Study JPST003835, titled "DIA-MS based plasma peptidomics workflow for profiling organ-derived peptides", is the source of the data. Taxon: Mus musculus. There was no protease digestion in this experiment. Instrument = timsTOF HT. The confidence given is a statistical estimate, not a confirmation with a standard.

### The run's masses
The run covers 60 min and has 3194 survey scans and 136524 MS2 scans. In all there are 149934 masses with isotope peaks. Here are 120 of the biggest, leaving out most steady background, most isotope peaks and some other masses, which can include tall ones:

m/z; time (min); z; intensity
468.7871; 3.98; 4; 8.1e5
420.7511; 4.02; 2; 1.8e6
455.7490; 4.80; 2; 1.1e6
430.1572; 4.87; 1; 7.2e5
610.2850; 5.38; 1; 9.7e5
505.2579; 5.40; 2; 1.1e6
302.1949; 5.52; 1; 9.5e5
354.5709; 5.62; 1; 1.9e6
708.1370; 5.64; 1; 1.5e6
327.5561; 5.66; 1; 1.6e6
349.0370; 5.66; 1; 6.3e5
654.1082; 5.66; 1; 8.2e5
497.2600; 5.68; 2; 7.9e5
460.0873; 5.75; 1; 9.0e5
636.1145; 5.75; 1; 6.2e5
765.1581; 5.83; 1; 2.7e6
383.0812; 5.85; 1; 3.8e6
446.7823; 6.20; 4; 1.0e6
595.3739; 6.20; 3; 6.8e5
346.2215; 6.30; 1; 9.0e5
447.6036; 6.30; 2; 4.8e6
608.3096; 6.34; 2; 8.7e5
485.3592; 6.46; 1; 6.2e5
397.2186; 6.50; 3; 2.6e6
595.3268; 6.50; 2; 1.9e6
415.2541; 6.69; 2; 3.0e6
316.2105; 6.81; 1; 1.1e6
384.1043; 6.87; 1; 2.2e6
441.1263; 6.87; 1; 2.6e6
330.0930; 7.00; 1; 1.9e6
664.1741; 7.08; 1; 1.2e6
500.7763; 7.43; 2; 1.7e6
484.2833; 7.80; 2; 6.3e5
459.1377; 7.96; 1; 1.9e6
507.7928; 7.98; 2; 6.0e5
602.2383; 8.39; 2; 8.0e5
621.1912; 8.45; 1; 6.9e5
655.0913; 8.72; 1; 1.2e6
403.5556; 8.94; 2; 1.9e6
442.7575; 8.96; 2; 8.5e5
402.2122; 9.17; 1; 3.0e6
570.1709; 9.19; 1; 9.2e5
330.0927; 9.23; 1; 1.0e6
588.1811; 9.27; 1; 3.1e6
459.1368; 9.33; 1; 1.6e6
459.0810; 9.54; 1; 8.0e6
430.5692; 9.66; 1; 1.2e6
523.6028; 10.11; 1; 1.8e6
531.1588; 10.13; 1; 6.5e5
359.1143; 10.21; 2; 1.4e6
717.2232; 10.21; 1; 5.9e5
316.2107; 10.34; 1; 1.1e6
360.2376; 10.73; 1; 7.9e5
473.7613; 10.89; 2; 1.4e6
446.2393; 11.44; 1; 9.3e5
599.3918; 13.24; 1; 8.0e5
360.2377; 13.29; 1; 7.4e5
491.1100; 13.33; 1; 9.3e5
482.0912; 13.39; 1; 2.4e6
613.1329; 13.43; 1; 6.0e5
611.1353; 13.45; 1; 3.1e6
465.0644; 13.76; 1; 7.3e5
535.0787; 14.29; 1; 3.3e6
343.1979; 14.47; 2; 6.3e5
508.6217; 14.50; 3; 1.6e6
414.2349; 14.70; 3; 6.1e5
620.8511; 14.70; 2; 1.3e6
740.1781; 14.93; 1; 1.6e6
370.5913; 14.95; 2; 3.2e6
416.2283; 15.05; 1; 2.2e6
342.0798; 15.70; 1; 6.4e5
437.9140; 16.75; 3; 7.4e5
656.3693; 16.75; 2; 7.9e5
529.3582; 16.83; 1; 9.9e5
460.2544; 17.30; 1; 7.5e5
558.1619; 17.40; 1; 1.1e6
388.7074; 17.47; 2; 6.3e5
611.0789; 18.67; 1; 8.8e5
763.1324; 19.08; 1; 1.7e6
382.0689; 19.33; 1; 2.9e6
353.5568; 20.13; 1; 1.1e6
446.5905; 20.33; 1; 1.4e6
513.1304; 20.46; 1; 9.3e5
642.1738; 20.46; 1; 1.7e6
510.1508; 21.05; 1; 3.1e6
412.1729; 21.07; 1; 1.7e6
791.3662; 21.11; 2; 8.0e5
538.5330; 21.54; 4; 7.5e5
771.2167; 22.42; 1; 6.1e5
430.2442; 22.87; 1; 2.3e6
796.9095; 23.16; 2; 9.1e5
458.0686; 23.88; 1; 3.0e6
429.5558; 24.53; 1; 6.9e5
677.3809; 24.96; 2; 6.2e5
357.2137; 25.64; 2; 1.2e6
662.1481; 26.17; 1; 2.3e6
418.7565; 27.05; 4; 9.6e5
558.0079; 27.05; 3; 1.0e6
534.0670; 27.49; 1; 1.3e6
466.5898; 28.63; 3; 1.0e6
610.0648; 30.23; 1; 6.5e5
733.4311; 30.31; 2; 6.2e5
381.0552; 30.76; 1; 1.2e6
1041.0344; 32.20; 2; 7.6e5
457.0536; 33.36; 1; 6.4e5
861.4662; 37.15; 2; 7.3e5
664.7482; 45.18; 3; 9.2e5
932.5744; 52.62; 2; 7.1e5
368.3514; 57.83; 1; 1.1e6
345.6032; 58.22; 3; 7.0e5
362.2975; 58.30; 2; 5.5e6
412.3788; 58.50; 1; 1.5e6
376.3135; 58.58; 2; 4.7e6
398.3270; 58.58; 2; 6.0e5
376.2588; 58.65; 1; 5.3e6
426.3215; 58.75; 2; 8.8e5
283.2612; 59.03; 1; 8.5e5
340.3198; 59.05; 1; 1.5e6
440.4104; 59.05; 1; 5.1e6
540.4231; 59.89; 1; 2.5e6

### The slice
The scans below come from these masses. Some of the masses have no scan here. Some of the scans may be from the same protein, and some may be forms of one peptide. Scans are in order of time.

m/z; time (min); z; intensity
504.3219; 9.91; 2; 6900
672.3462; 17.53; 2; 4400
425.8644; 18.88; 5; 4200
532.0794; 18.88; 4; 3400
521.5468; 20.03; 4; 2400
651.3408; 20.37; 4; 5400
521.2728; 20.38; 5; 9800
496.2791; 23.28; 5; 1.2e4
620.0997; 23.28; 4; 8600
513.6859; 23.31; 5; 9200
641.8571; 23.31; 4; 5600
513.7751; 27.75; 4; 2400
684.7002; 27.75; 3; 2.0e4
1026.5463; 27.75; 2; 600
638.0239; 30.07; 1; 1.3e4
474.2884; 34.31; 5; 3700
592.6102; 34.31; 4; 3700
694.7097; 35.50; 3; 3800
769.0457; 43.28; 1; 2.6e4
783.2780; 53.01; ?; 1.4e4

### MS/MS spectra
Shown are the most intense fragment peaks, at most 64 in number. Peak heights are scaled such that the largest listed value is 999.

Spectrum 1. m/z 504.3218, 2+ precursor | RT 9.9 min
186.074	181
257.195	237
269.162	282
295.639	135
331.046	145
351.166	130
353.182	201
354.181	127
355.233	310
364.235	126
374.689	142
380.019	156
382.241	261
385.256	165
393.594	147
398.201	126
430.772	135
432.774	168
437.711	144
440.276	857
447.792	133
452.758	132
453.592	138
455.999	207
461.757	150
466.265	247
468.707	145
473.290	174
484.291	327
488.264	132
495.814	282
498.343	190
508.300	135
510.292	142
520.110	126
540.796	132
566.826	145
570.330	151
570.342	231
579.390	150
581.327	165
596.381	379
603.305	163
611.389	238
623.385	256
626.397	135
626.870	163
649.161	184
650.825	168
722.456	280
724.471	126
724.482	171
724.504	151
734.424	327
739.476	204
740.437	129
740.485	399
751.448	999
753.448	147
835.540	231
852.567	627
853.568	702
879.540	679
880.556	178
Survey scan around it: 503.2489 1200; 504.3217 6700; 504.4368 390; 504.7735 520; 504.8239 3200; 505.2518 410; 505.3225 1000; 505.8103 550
Assigned peaks: 269.162 (y2+ +LH) | 382.241 (y3+ +L) | 623.385 (y5+ +LQ) | 751.448 (y6+ +Q) | 879.540 (y7+ +K) | 440.276 (y7++) | 257.195 (b2+ +KK) | 385.256 (b3+ +Q) | 498.343 (b4+ +L) | 626.397 (b5+ +Q) | 739.476 (b6+ +L) | 852.567 (b7+ +L) | 364.235 (y3-H2O+) | 734.424 (y6-NH3+) | 722.456 (b6-NH3+) | 835.540 (b7-NH3+) | 495.814 (precursor-NH3++) | 355.233 (LQL internal)
Putative IDs:
* KKQLQLLH	firm
Protein: N-acetyltransferase family 8 member 3 (Nat8f3, Q9JIY8) (or a close relative)

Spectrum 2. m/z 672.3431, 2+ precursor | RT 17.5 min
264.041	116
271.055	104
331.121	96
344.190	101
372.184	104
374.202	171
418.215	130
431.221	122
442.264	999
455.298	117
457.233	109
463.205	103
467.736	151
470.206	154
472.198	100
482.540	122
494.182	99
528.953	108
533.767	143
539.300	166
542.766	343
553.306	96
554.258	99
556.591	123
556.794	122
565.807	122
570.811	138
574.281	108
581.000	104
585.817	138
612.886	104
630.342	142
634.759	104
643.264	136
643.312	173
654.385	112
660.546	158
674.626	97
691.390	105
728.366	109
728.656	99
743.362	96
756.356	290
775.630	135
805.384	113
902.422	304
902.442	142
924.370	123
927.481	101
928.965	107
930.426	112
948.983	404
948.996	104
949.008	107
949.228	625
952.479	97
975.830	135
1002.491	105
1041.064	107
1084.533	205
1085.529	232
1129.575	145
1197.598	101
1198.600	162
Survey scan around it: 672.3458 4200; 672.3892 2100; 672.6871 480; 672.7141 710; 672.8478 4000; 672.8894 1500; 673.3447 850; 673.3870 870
Assigned peaks: 374.202 (y4+) | 431.221 (y5+ +G) | 805.384 (y9+) | 902.422 (y10+ +P) | 1129.575 (y12+ +KV) | 442.264 (b4+) | 457.233 (b9++) | 1084.533 (b12+ +GGG) | 542.766 (b12++) | 1197.598 (b13+ +L) | 952.479 (b10-H2O+) | 533.767 (b12-H2O++) | 331.121 (ESGG internal) | 472.198 (PSAES internal) | 1085.529 (b12+ iso1)
Putative IDs:
* DVKVPSAESGGGLQ	firm
Protein: MICOS complex subunit Mic25 (Chchd6, Q91VN4)

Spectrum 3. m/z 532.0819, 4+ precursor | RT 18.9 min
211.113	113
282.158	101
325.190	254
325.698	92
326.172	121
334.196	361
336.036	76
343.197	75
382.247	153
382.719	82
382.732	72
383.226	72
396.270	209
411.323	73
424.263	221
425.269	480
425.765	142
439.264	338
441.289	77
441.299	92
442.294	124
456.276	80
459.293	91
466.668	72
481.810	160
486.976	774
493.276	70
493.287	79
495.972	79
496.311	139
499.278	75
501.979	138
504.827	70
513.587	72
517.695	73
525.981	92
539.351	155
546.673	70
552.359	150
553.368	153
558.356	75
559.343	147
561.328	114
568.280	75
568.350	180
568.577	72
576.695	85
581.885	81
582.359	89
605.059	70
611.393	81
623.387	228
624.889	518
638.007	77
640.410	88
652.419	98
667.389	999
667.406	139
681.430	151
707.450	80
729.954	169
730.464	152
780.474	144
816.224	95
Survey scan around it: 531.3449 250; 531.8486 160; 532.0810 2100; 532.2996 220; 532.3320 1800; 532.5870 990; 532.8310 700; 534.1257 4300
Assigned peaks: 382.247 (y3+ +LLH) | 623.387 (y5+ +LQ) | 568.350 (y9++) | 624.889 (y10++ +L) | 681.430 (y11++ +L) | 729.954 (y12++ +P) | 486.976 (y12+++) | 424.263 (b4+) | 552.359 (b5+ +K) | 667.389 (b6+ +D) | 334.196 (b6++) | 382.719 (b7++ +P) | 439.264 (b8++ +L) | 493.276 (y4-NH3+) | 325.190 (b6-H2O++) | 396.270 (a4+) | 326.172 (DPL internal) | 343.197 (VKD internal)
Putative IDs:
* ARPVKDPLLQKKQLQLLH	good
Protein: N-acetyltransferase family 8 member 3 (Nat8f3, Q9JIY8) (or a close relative)

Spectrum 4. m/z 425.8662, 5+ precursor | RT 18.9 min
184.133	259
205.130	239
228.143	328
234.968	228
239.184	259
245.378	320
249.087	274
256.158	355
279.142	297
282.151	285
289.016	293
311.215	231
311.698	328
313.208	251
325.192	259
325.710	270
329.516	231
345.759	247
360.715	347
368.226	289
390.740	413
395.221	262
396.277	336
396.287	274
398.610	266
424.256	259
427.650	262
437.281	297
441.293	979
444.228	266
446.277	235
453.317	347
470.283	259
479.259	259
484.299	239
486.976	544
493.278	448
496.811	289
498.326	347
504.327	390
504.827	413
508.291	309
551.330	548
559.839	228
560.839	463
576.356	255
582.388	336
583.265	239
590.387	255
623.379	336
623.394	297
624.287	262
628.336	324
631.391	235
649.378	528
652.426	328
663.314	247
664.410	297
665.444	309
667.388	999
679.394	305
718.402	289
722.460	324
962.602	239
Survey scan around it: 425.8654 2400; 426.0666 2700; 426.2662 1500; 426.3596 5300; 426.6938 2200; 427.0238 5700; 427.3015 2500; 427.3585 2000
Same neutral mass as scan 3, at another charge and at about the same time. Recurring here: that scan's b6+, y5+ and y12+++.
Assigned peaks: 623.394 (y5+) | 504.327 (y8++ +KKQ) | 486.976 (y12+++) | 228.143 (b2+ +AR) | 325.192 (b3+ +P) | 667.388 (b6+ +VKD) | 559.839 (b10++) | 493.278 (y4-NH3+) | 649.378 (b6-H2O+) | 551.330 (b10-NH3++) | 504.827 (y8++ iso1)
Putative IDs:
* ARPVKDPLLQKKQLQLLH	good
Protein: N-acetyltransferase family 8 member 3 (Nat8f3, Q9JIY8) (or a close relative)

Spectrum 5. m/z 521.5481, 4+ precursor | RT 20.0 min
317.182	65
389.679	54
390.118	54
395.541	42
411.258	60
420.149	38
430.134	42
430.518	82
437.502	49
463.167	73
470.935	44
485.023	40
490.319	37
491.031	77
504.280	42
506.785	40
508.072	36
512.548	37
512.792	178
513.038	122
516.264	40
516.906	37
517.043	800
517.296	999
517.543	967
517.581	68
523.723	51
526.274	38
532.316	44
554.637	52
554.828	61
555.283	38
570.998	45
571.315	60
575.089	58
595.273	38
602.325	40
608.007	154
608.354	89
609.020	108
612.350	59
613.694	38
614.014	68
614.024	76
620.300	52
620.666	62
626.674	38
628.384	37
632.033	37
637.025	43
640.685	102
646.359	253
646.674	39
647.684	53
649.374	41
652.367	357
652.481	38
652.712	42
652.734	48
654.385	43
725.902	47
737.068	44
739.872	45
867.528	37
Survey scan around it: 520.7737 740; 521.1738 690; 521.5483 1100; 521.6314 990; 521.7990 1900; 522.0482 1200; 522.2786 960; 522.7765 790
Assigned peaks: 317.182 (y5++) | 490.319 (b8++) | 554.828 (b9++ +E) | 725.902 (b12++ +NLD) | 608.007 (b15+++ +RSK) | 646.359 (b16+++ +D) | 517.043 (precursor-H2O++++) | 517.296 (precursor-NH3++++) | 517.543 (precursor-NH3++++ iso1)
Putative IDs:
* NIRLNRVLENLDRSKDK	good
Protein: BRI3-binding protein (Bri3bp, Q8BXV2)

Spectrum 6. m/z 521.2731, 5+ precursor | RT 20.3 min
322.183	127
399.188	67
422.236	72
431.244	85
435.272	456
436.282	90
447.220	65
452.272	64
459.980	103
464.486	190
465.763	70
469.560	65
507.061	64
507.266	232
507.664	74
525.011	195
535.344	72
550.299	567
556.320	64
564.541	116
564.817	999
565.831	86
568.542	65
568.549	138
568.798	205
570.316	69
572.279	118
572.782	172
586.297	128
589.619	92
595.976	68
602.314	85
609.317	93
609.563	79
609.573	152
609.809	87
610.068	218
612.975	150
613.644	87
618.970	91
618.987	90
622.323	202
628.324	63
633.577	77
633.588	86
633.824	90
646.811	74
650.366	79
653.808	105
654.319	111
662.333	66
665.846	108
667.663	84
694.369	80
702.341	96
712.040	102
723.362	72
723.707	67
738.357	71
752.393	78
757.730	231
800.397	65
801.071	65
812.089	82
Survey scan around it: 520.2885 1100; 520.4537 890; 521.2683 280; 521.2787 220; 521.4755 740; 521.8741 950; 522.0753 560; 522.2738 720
Assigned peaks: 322.183 (y2+ +FR) | 435.272 (y3+ +L) | 550.299 (y4+ +D) | 564.817 (y9++) | 622.323 (y10++ +D) | 665.846 (y11++ +S) | 723.362 (y12++ +D) | 712.040 (y17+++) | 757.730 (y18+++ +H) | 812.089 (y19+++ +Y) | 507.061 (y20^5 +P) | 618.970 (b15+++) | 570.316 (b9-H2O++) | 535.344 (HIRK internal)
Putative IDs:
* APYHIRKYQDSDHRSVVDLFR	firm
Protein: N-acetyltransferase family 8 member 3 (Nat8f3, Q9JIY8) (or a close relative)

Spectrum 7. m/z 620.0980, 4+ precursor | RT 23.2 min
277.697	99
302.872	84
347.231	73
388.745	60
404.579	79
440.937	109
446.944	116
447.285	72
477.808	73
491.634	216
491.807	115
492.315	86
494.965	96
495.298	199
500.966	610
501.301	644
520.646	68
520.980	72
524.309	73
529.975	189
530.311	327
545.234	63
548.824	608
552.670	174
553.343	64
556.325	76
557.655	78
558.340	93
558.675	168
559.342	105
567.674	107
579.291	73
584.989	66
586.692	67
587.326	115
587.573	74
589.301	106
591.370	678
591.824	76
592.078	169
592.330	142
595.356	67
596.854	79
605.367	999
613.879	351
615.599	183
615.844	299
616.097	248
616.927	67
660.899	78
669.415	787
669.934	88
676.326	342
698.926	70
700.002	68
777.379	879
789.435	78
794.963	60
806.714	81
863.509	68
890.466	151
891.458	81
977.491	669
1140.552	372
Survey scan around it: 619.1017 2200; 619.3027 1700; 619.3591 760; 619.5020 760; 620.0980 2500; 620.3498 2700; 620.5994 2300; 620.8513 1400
Assigned peaks: 589.301 (y5+) | 676.326 (y6+ +S) | 777.379 (y7+ +T) | 890.466 (y8+ +L) | 977.491 (y9+ +S) | 1140.552 (y10+ +Y) | 277.697 (b4++) | 491.807 (b8++) | 548.824 (b9++ +N) | 605.367 (b10++ +L) | 669.415 (b11++ +K) | 500.966 (b12+++ +Y) | 529.975 (b13+++ +S) | 567.674 (b14+++ +L) | 596.854 (b10-NH3++) | 660.899 (b11-NH3++) | 615.599 (precursor-H2O++++) | 615.844 (precursor-NH3++++) | 501.301 (b12+++ iso1) | 530.311 (b13+++ iso1) | 616.097 (precursor-NH3++++ iso1)
Putative IDs:
* RLRKSPMINLKYSLTSREGDL	firm
Protein: N-acetyltransferase family 8 member 3 (Nat8f3, Q9JIY8)

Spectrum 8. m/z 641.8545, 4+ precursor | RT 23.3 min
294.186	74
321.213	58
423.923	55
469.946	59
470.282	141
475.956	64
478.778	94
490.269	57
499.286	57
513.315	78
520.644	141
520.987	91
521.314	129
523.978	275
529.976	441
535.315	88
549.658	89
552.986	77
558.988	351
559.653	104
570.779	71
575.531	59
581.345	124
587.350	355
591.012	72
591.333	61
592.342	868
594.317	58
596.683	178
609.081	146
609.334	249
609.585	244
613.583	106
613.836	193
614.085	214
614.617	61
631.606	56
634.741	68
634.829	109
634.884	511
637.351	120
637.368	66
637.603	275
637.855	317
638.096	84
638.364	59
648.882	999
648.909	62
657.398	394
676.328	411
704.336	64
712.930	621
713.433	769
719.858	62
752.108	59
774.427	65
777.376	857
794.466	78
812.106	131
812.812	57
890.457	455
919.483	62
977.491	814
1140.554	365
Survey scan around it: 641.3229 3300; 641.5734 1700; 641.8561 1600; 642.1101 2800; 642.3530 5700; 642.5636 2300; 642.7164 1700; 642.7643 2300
Compared with scan 7, this peptide measures about 87.03 Da heavier. Shared peaks include scan 7's y6+, y7+, y8+, y9+ and y10+. Moved by the same mass, divided by the ion's charge: that scan's b4++ to 321.213 (b5++ here), b8++ to 535.315 (b9++ here), b9++ to 592.342 (b10++ here), b10++ to 648.882 (b11++ here), b11++ to 712.930 (b12++ here).
Assigned peaks: 676.328 (y6+) | 777.376 (y7+ +T) | 890.457 (y8+ +L) | 977.491 (y9+ +S) | 1140.554 (y10+ +Y) | 570.779 (y10++) | 634.829 (y11++ +K) | 774.427 (y20+++) | 321.213 (b5++) | 478.778 (b8++ +SPM) | 535.315 (b9++ +I) | 592.342 (b10++ +N) | 648.882 (b11++ +L) | 712.930 (b12++ +K) | 794.466 (b13++ +Y) | 529.976 (b13+++) | 558.988 (b14+++ +S) | 596.683 (b15+++ +L) | 637.351 (precursor-H2O++++) | 637.603 (precursor-NH3++++) | 637.855 (precursor-NH3++++ iso1) | 713.433 (b12++ iso1)
Putative IDs:
* SRLRKSPMINLKYSLTSREGDL	firm
Protein: N-acetyltransferase family 8 member 3 (Nat8f3, Q9JIY8)

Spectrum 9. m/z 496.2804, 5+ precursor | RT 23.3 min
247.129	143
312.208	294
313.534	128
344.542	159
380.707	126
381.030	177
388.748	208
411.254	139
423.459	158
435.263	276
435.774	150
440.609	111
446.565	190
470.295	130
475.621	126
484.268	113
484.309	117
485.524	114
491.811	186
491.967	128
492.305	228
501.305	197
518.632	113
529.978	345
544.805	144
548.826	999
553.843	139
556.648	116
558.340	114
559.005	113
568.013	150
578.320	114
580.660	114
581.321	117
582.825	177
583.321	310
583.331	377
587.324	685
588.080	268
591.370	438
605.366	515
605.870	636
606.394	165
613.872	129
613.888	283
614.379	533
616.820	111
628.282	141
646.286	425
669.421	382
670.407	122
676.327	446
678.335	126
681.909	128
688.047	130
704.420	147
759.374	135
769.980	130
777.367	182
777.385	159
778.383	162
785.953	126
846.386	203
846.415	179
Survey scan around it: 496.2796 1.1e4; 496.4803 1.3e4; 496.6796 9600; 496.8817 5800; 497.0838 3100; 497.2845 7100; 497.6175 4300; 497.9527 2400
The same neutral mass as scan 7, in a different charge state and at about the same time. Recurring here: scan 7's b8++, b9++, b10++, b11++, b13+++, y6+ and y7+.
Assigned peaks: 247.129 (y2+ +DL) | 676.327 (y6+) | 777.367 (y7+ +T) | 435.263 (b7++) | 491.811 (b8++ +I) | 548.826 (b9++ +N) | 605.366 (b10++ +L) | 669.421 (b11++ +K) | 529.978 (b13+++ +YS) | 759.374 (y7-H2O+) | 312.208 (b5-H2O++) | 785.953 (b13-NH3++) | 605.870 (b10++ iso1)
Putative IDs:
* RLRKSPMINLKYSLTSREGDL	good
Protein: N-acetyltransferase family 8 member 3 (Nat8f3, Q9JIY8)

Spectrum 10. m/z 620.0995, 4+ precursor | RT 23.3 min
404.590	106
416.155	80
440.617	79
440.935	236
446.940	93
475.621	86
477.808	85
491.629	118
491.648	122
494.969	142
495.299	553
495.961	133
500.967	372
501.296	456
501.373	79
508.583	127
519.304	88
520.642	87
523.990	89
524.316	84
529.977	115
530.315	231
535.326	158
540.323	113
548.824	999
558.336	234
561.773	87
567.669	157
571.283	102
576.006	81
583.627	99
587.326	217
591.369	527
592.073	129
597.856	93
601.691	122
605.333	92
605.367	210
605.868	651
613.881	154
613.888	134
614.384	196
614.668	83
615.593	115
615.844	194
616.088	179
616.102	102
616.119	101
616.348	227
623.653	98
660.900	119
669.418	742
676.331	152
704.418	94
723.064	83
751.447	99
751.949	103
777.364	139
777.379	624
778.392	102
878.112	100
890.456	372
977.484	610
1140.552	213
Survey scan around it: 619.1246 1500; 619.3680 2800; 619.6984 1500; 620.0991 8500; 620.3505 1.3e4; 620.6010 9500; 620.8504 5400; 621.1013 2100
The same neutral mass as scan 9, at another charge and at about the same time. Shared peaks include scan 9's b9++, b10++, b11++, b13+++, y6+ and y7+.
Assigned peaks: 676.331 (y6+) | 777.379 (y7+ +T) | 890.456 (y8+ +L) | 977.484 (y9+ +S) | 1140.552 (y10+ +Y) | 548.824 (b9++) | 605.367 (b10++ +L) | 669.418 (b11++ +K) | 500.967 (b12+++ +Y) | 529.977 (b13+++ +S) | 567.669 (b14+++ +L) | 571.283 (y5-H2O+) | 561.773 (y10-H2O++) | 660.900 (b11-NH3++) | 615.593 (precursor-H2O++++) | 615.844 (precursor-NH3++++) | 501.296 (b12+++ iso1)
Putative IDs:
* RLRKSPMINLKYSLTSREGDL	good
Protein: N-acetyltransferase family 8 member 3 (Nat8f3, Q9JIY8)

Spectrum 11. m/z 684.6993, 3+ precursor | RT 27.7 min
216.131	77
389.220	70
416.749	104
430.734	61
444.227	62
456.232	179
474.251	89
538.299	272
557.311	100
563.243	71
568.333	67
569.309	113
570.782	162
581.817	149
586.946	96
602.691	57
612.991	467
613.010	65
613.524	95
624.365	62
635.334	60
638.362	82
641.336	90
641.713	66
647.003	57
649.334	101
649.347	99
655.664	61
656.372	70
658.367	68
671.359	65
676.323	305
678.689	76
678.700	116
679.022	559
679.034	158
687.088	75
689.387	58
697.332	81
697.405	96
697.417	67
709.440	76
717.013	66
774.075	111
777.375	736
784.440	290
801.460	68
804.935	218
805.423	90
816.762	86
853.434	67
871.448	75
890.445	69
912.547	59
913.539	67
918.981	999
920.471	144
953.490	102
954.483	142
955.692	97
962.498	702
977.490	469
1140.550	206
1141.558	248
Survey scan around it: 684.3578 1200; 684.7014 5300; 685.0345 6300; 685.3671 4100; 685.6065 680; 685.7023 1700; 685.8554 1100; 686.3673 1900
Against scan 7, the neutral mass is about 425.29 Da lighter. The peaks in common include that scan's y6+, y7+, y8+, y9+ and y10+.
Assigned peaks: 676.323 (y6+) | 777.375 (y7+ +T) | 890.445 (y8+ +L) | 977.490 (y9+ +S) | 1140.550 (y10+ +Y) | 570.782 (y10++) | 804.935 (y14++) | 918.981 (y16++ +PM) | 612.991 (y16+++) | 962.498 (y17++ +S) | 216.131 (b2+ +KS) | 444.227 (b4+ +PM) | 557.311 (b5+ +I) | 671.359 (b6+ +N) | 784.440 (b7+ +L) | 912.547 (b8+ +K) | 538.299 (b9++ +Y) | 581.817 (b10++ +S) | 638.362 (b11++ +L) | 953.490 (y17-H2O++) | 678.700 (precursor-H2O+++) | 679.022 (precursor-NH3+++) | 569.309 (PMINL internal) | 697.405 (PMINLK internal) | 679.034 (precursor-H2O+++ iso1) | 1141.558 (y10+ iso1)
Putative IDs:
* KSPMINLKYSLTSREGDL	firm
Protein: N-acetyltransferase family 8 member 3 (Nat8f3, Q9JIY8)

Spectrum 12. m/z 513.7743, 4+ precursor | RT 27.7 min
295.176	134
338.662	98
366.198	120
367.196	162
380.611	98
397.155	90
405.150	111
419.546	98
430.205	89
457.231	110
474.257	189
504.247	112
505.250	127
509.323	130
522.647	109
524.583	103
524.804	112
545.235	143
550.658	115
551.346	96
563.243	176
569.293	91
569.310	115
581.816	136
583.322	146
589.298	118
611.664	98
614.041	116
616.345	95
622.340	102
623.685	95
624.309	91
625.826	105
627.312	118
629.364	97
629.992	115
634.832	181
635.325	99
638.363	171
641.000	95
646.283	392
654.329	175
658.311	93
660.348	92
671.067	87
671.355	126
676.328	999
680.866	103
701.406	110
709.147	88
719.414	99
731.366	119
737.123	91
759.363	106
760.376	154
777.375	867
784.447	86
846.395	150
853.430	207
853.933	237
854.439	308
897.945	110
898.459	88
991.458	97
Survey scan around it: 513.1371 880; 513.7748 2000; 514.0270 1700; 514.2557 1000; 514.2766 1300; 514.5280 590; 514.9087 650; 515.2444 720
Same neutral mass as scan 11, in a different charge state and at about the same time. The peaks in common include that scan's b6+, b7+, b10++, b11++, y6+ and y7+.
Assigned peaks: 589.298 (y5+) | 676.328 (y6+ +S) | 338.662 (y6++) | 777.375 (y7+ +T) | 634.832 (y11++) | 671.355 (b6+) | 784.447 (b7+ +L) | 581.816 (b10++ +KYS) | 638.363 (b11++ +L) | 641.000 (b17+++) | 658.311 (y6-H2O+) | 759.363 (y7-H2O+) | 625.826 (y11-H2O++) | 295.176 (b3-H2O+) | 654.329 (b6-NH3+) | 629.364 (b11-H2O++) | 430.205 (SREG internal) | 569.310 (PMINL internal)
Putative IDs:
* KSPMINLKYSLTSREGDL	good
Protein: N-acetyltransferase family 8 member 3 (Nat8f3, Q9JIY8)

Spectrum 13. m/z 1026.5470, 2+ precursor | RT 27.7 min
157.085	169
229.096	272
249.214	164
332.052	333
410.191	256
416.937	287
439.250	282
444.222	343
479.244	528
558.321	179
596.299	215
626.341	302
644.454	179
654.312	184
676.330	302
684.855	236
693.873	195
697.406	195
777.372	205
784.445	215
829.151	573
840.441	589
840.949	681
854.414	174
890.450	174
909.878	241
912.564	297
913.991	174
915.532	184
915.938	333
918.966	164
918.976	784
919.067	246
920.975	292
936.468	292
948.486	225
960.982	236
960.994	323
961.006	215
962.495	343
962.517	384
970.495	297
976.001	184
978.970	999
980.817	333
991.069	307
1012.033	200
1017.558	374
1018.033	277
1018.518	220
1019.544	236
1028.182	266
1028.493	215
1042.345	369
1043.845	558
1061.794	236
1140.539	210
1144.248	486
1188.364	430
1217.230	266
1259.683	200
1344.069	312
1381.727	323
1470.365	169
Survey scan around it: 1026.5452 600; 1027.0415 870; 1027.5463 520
Same neutral mass as scan 11, at another charge and at about the same time. The peaks in common include that scan's b4+, b7+, y6+, y7+, y8+, y10+, y16++ and y17++.
Assigned peaks: 676.330 (y6+) | 777.372 (y7+ +T) | 890.450 (y8+ +L) | 1140.539 (y10+ +YS) | 1381.727 (y12+ +LK) | 918.976 (y16++) | 962.495 (y17++ +S) | 444.222 (b4+) | 784.445 (b7+ +INL) | 960.994 (b17++) | 1017.558 (precursor-H2O++) | 1018.033 (precursor-NH3++)
Putative IDs:
* KSPMINLKYSLTSREGDL	firm
Protein: N-acetyltransferase family 8 member 3 (Nat8f3, Q9JIY8)

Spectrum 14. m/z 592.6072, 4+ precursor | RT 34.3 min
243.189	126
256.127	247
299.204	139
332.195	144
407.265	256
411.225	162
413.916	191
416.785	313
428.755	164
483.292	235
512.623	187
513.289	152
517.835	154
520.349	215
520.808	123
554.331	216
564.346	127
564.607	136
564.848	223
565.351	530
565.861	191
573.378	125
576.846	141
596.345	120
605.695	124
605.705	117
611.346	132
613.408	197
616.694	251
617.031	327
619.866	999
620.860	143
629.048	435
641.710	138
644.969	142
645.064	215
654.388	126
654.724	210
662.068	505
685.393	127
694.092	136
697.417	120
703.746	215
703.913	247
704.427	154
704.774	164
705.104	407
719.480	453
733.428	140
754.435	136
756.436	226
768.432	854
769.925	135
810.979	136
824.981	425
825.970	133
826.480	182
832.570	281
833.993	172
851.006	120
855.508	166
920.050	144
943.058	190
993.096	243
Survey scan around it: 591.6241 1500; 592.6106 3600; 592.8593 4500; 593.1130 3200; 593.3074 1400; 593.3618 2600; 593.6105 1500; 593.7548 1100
Assigned peaks: 407.265 (y3+ +FLK) | 520.349 (y4+ +I) | 719.480 (y6+ +KA) | 832.570 (y7+ +L) | 416.785 (y7++) | 565.351 (y10++ +PAE) | 851.006 (y15++) | 943.058 (y17++ +AL) | 629.048 (y17+++) | 662.068 (y18+++ +V) | 704.774 (y19+++ +K) | 564.346 (y21++++ +AA) | 256.127 (b3+ +[+42.0106]-AAA) | 483.292 (b5+ +KV) | 554.331 (b6+ +A) | 619.866 (b12++) | 703.913 (b14++ +PA) | 768.432 (b15++ +E) | 512.623 (b15+++) | 824.981 (b16++ +L) | 616.694 (b18+++ +KA) | 654.388 (b19+++ +I) | 611.346 (b12-NH3++) | 332.195 (AIF internal) | 411.225 (PAEL internal) | 617.031 (b18+++ iso1) | 654.724 (b19+++ iso1) | 705.104 (y19+++ iso1)
Putative IDs:
* [+42.0106]-AAAKVALTKRADPAELKAIFLK	firm
Protein: Electrogenic aspartate/glutamate antiporter SLC25A13, mitochondrial (Slc25a13, Q9QXX4)

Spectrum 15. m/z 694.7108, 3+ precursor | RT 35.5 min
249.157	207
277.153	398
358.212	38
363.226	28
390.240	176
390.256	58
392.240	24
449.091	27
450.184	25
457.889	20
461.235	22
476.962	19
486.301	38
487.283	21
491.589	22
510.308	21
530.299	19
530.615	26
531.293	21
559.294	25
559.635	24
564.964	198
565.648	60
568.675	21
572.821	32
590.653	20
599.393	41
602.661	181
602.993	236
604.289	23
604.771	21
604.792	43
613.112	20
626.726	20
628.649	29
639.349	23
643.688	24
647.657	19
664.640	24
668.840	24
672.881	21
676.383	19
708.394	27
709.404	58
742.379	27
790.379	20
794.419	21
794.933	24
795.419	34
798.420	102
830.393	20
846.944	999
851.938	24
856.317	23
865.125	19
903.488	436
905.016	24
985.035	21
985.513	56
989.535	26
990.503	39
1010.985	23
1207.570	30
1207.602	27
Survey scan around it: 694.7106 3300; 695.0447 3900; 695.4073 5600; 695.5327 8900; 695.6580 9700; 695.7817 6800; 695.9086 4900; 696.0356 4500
Assigned peaks: 450.184 (y5+) | 1207.570 (y13+) | 604.289 (y13++) | 798.420 (y16++ +LFK) | 846.944 (y17++ +P) | 564.964 (y17+++) | 903.488 (y18++ +L) | 602.661 (y18+++) | 985.035 (y19++ +Y) | 277.153 (b2+ +LY) | 390.240 (b3+ +L) | 487.283 (b4+ +P) | 249.157 (a2+) | 358.212 (PLF internal) | 602.993 (y18+++ iso1)
Putative IDs:
* LYLPLFKPSASTSKVTAGDS	good
Protein: Electrogenic aspartate/glutamate antiporter SLC25A13, mitochondrial (Slc25a13, Q9QXX4)

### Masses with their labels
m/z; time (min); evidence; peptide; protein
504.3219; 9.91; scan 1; KKQLQLLH; Nat8f3 (or a close relative)
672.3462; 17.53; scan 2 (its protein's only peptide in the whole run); DVKVPSAESGGGLQ; Chchd6 (rests on one peptide)
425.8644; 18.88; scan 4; ARPVKDPLLQKKQLQLLH; Nat8f3 (or a close relative)
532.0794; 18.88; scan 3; ARPVKDPLLQKKQLQLLH; Nat8f3 (or a close relative)
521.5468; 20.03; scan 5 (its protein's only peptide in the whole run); NIRLNRVLENLDRSKDK; Bri3bp (rests on one peptide)
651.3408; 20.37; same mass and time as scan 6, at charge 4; APYHIRKYQDSDHRSVVDLFR; Nat8f3 (or a close relative)
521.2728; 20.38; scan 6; APYHIRKYQDSDHRSVVDLFR; Nat8f3 (or a close relative)
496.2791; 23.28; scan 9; RLRKSPMINLKYSLTSREGDL; Nat8f3
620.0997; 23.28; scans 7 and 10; RLRKSPMINLKYSLTSREGDL; Nat8f3
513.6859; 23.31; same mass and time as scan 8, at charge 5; SRLRKSPMINLKYSLTSREGDL; Nat8f3
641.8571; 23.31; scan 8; SRLRKSPMINLKYSLTSREGDL; Nat8f3
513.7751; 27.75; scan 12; KSPMINLKYSLTSREGDL; Nat8f3
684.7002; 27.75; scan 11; KSPMINLKYSLTSREGDL; Nat8f3
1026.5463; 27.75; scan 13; KSPMINLKYSLTSREGDL; Nat8f3
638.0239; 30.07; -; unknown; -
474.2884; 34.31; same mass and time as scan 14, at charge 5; [+42.0106]-AAAKVALTKRADPAELKAIFLK; Slc25a13
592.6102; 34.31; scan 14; [+42.0106]-AAAKVALTKRADPAELKAIFLK; Slc25a13
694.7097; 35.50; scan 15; LYLPLFKPSASTSKVTAGDS; Slc25a13
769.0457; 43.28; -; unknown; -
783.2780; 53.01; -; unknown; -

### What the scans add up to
- Scans 1, 3, 4, 6, 7, 8, 9, 10, 11, 12 and 13: 6 peptides of N-acetyltransferase family 8 member 3 (Nat8f3, Q9JIY8). These scans cover residues 2-22, 124-141 and 205-226 of its 226 residues. 3 of the peptides could also come from a close relative.
- Scans 14 and 15: 2 peptides of Electrogenic aspartate/glutamate antiporter SLC25A13, mitochondrial (Slc25a13, Q9QXX4). These scans cover residues 2-23 and 657-676 of its 676 residues.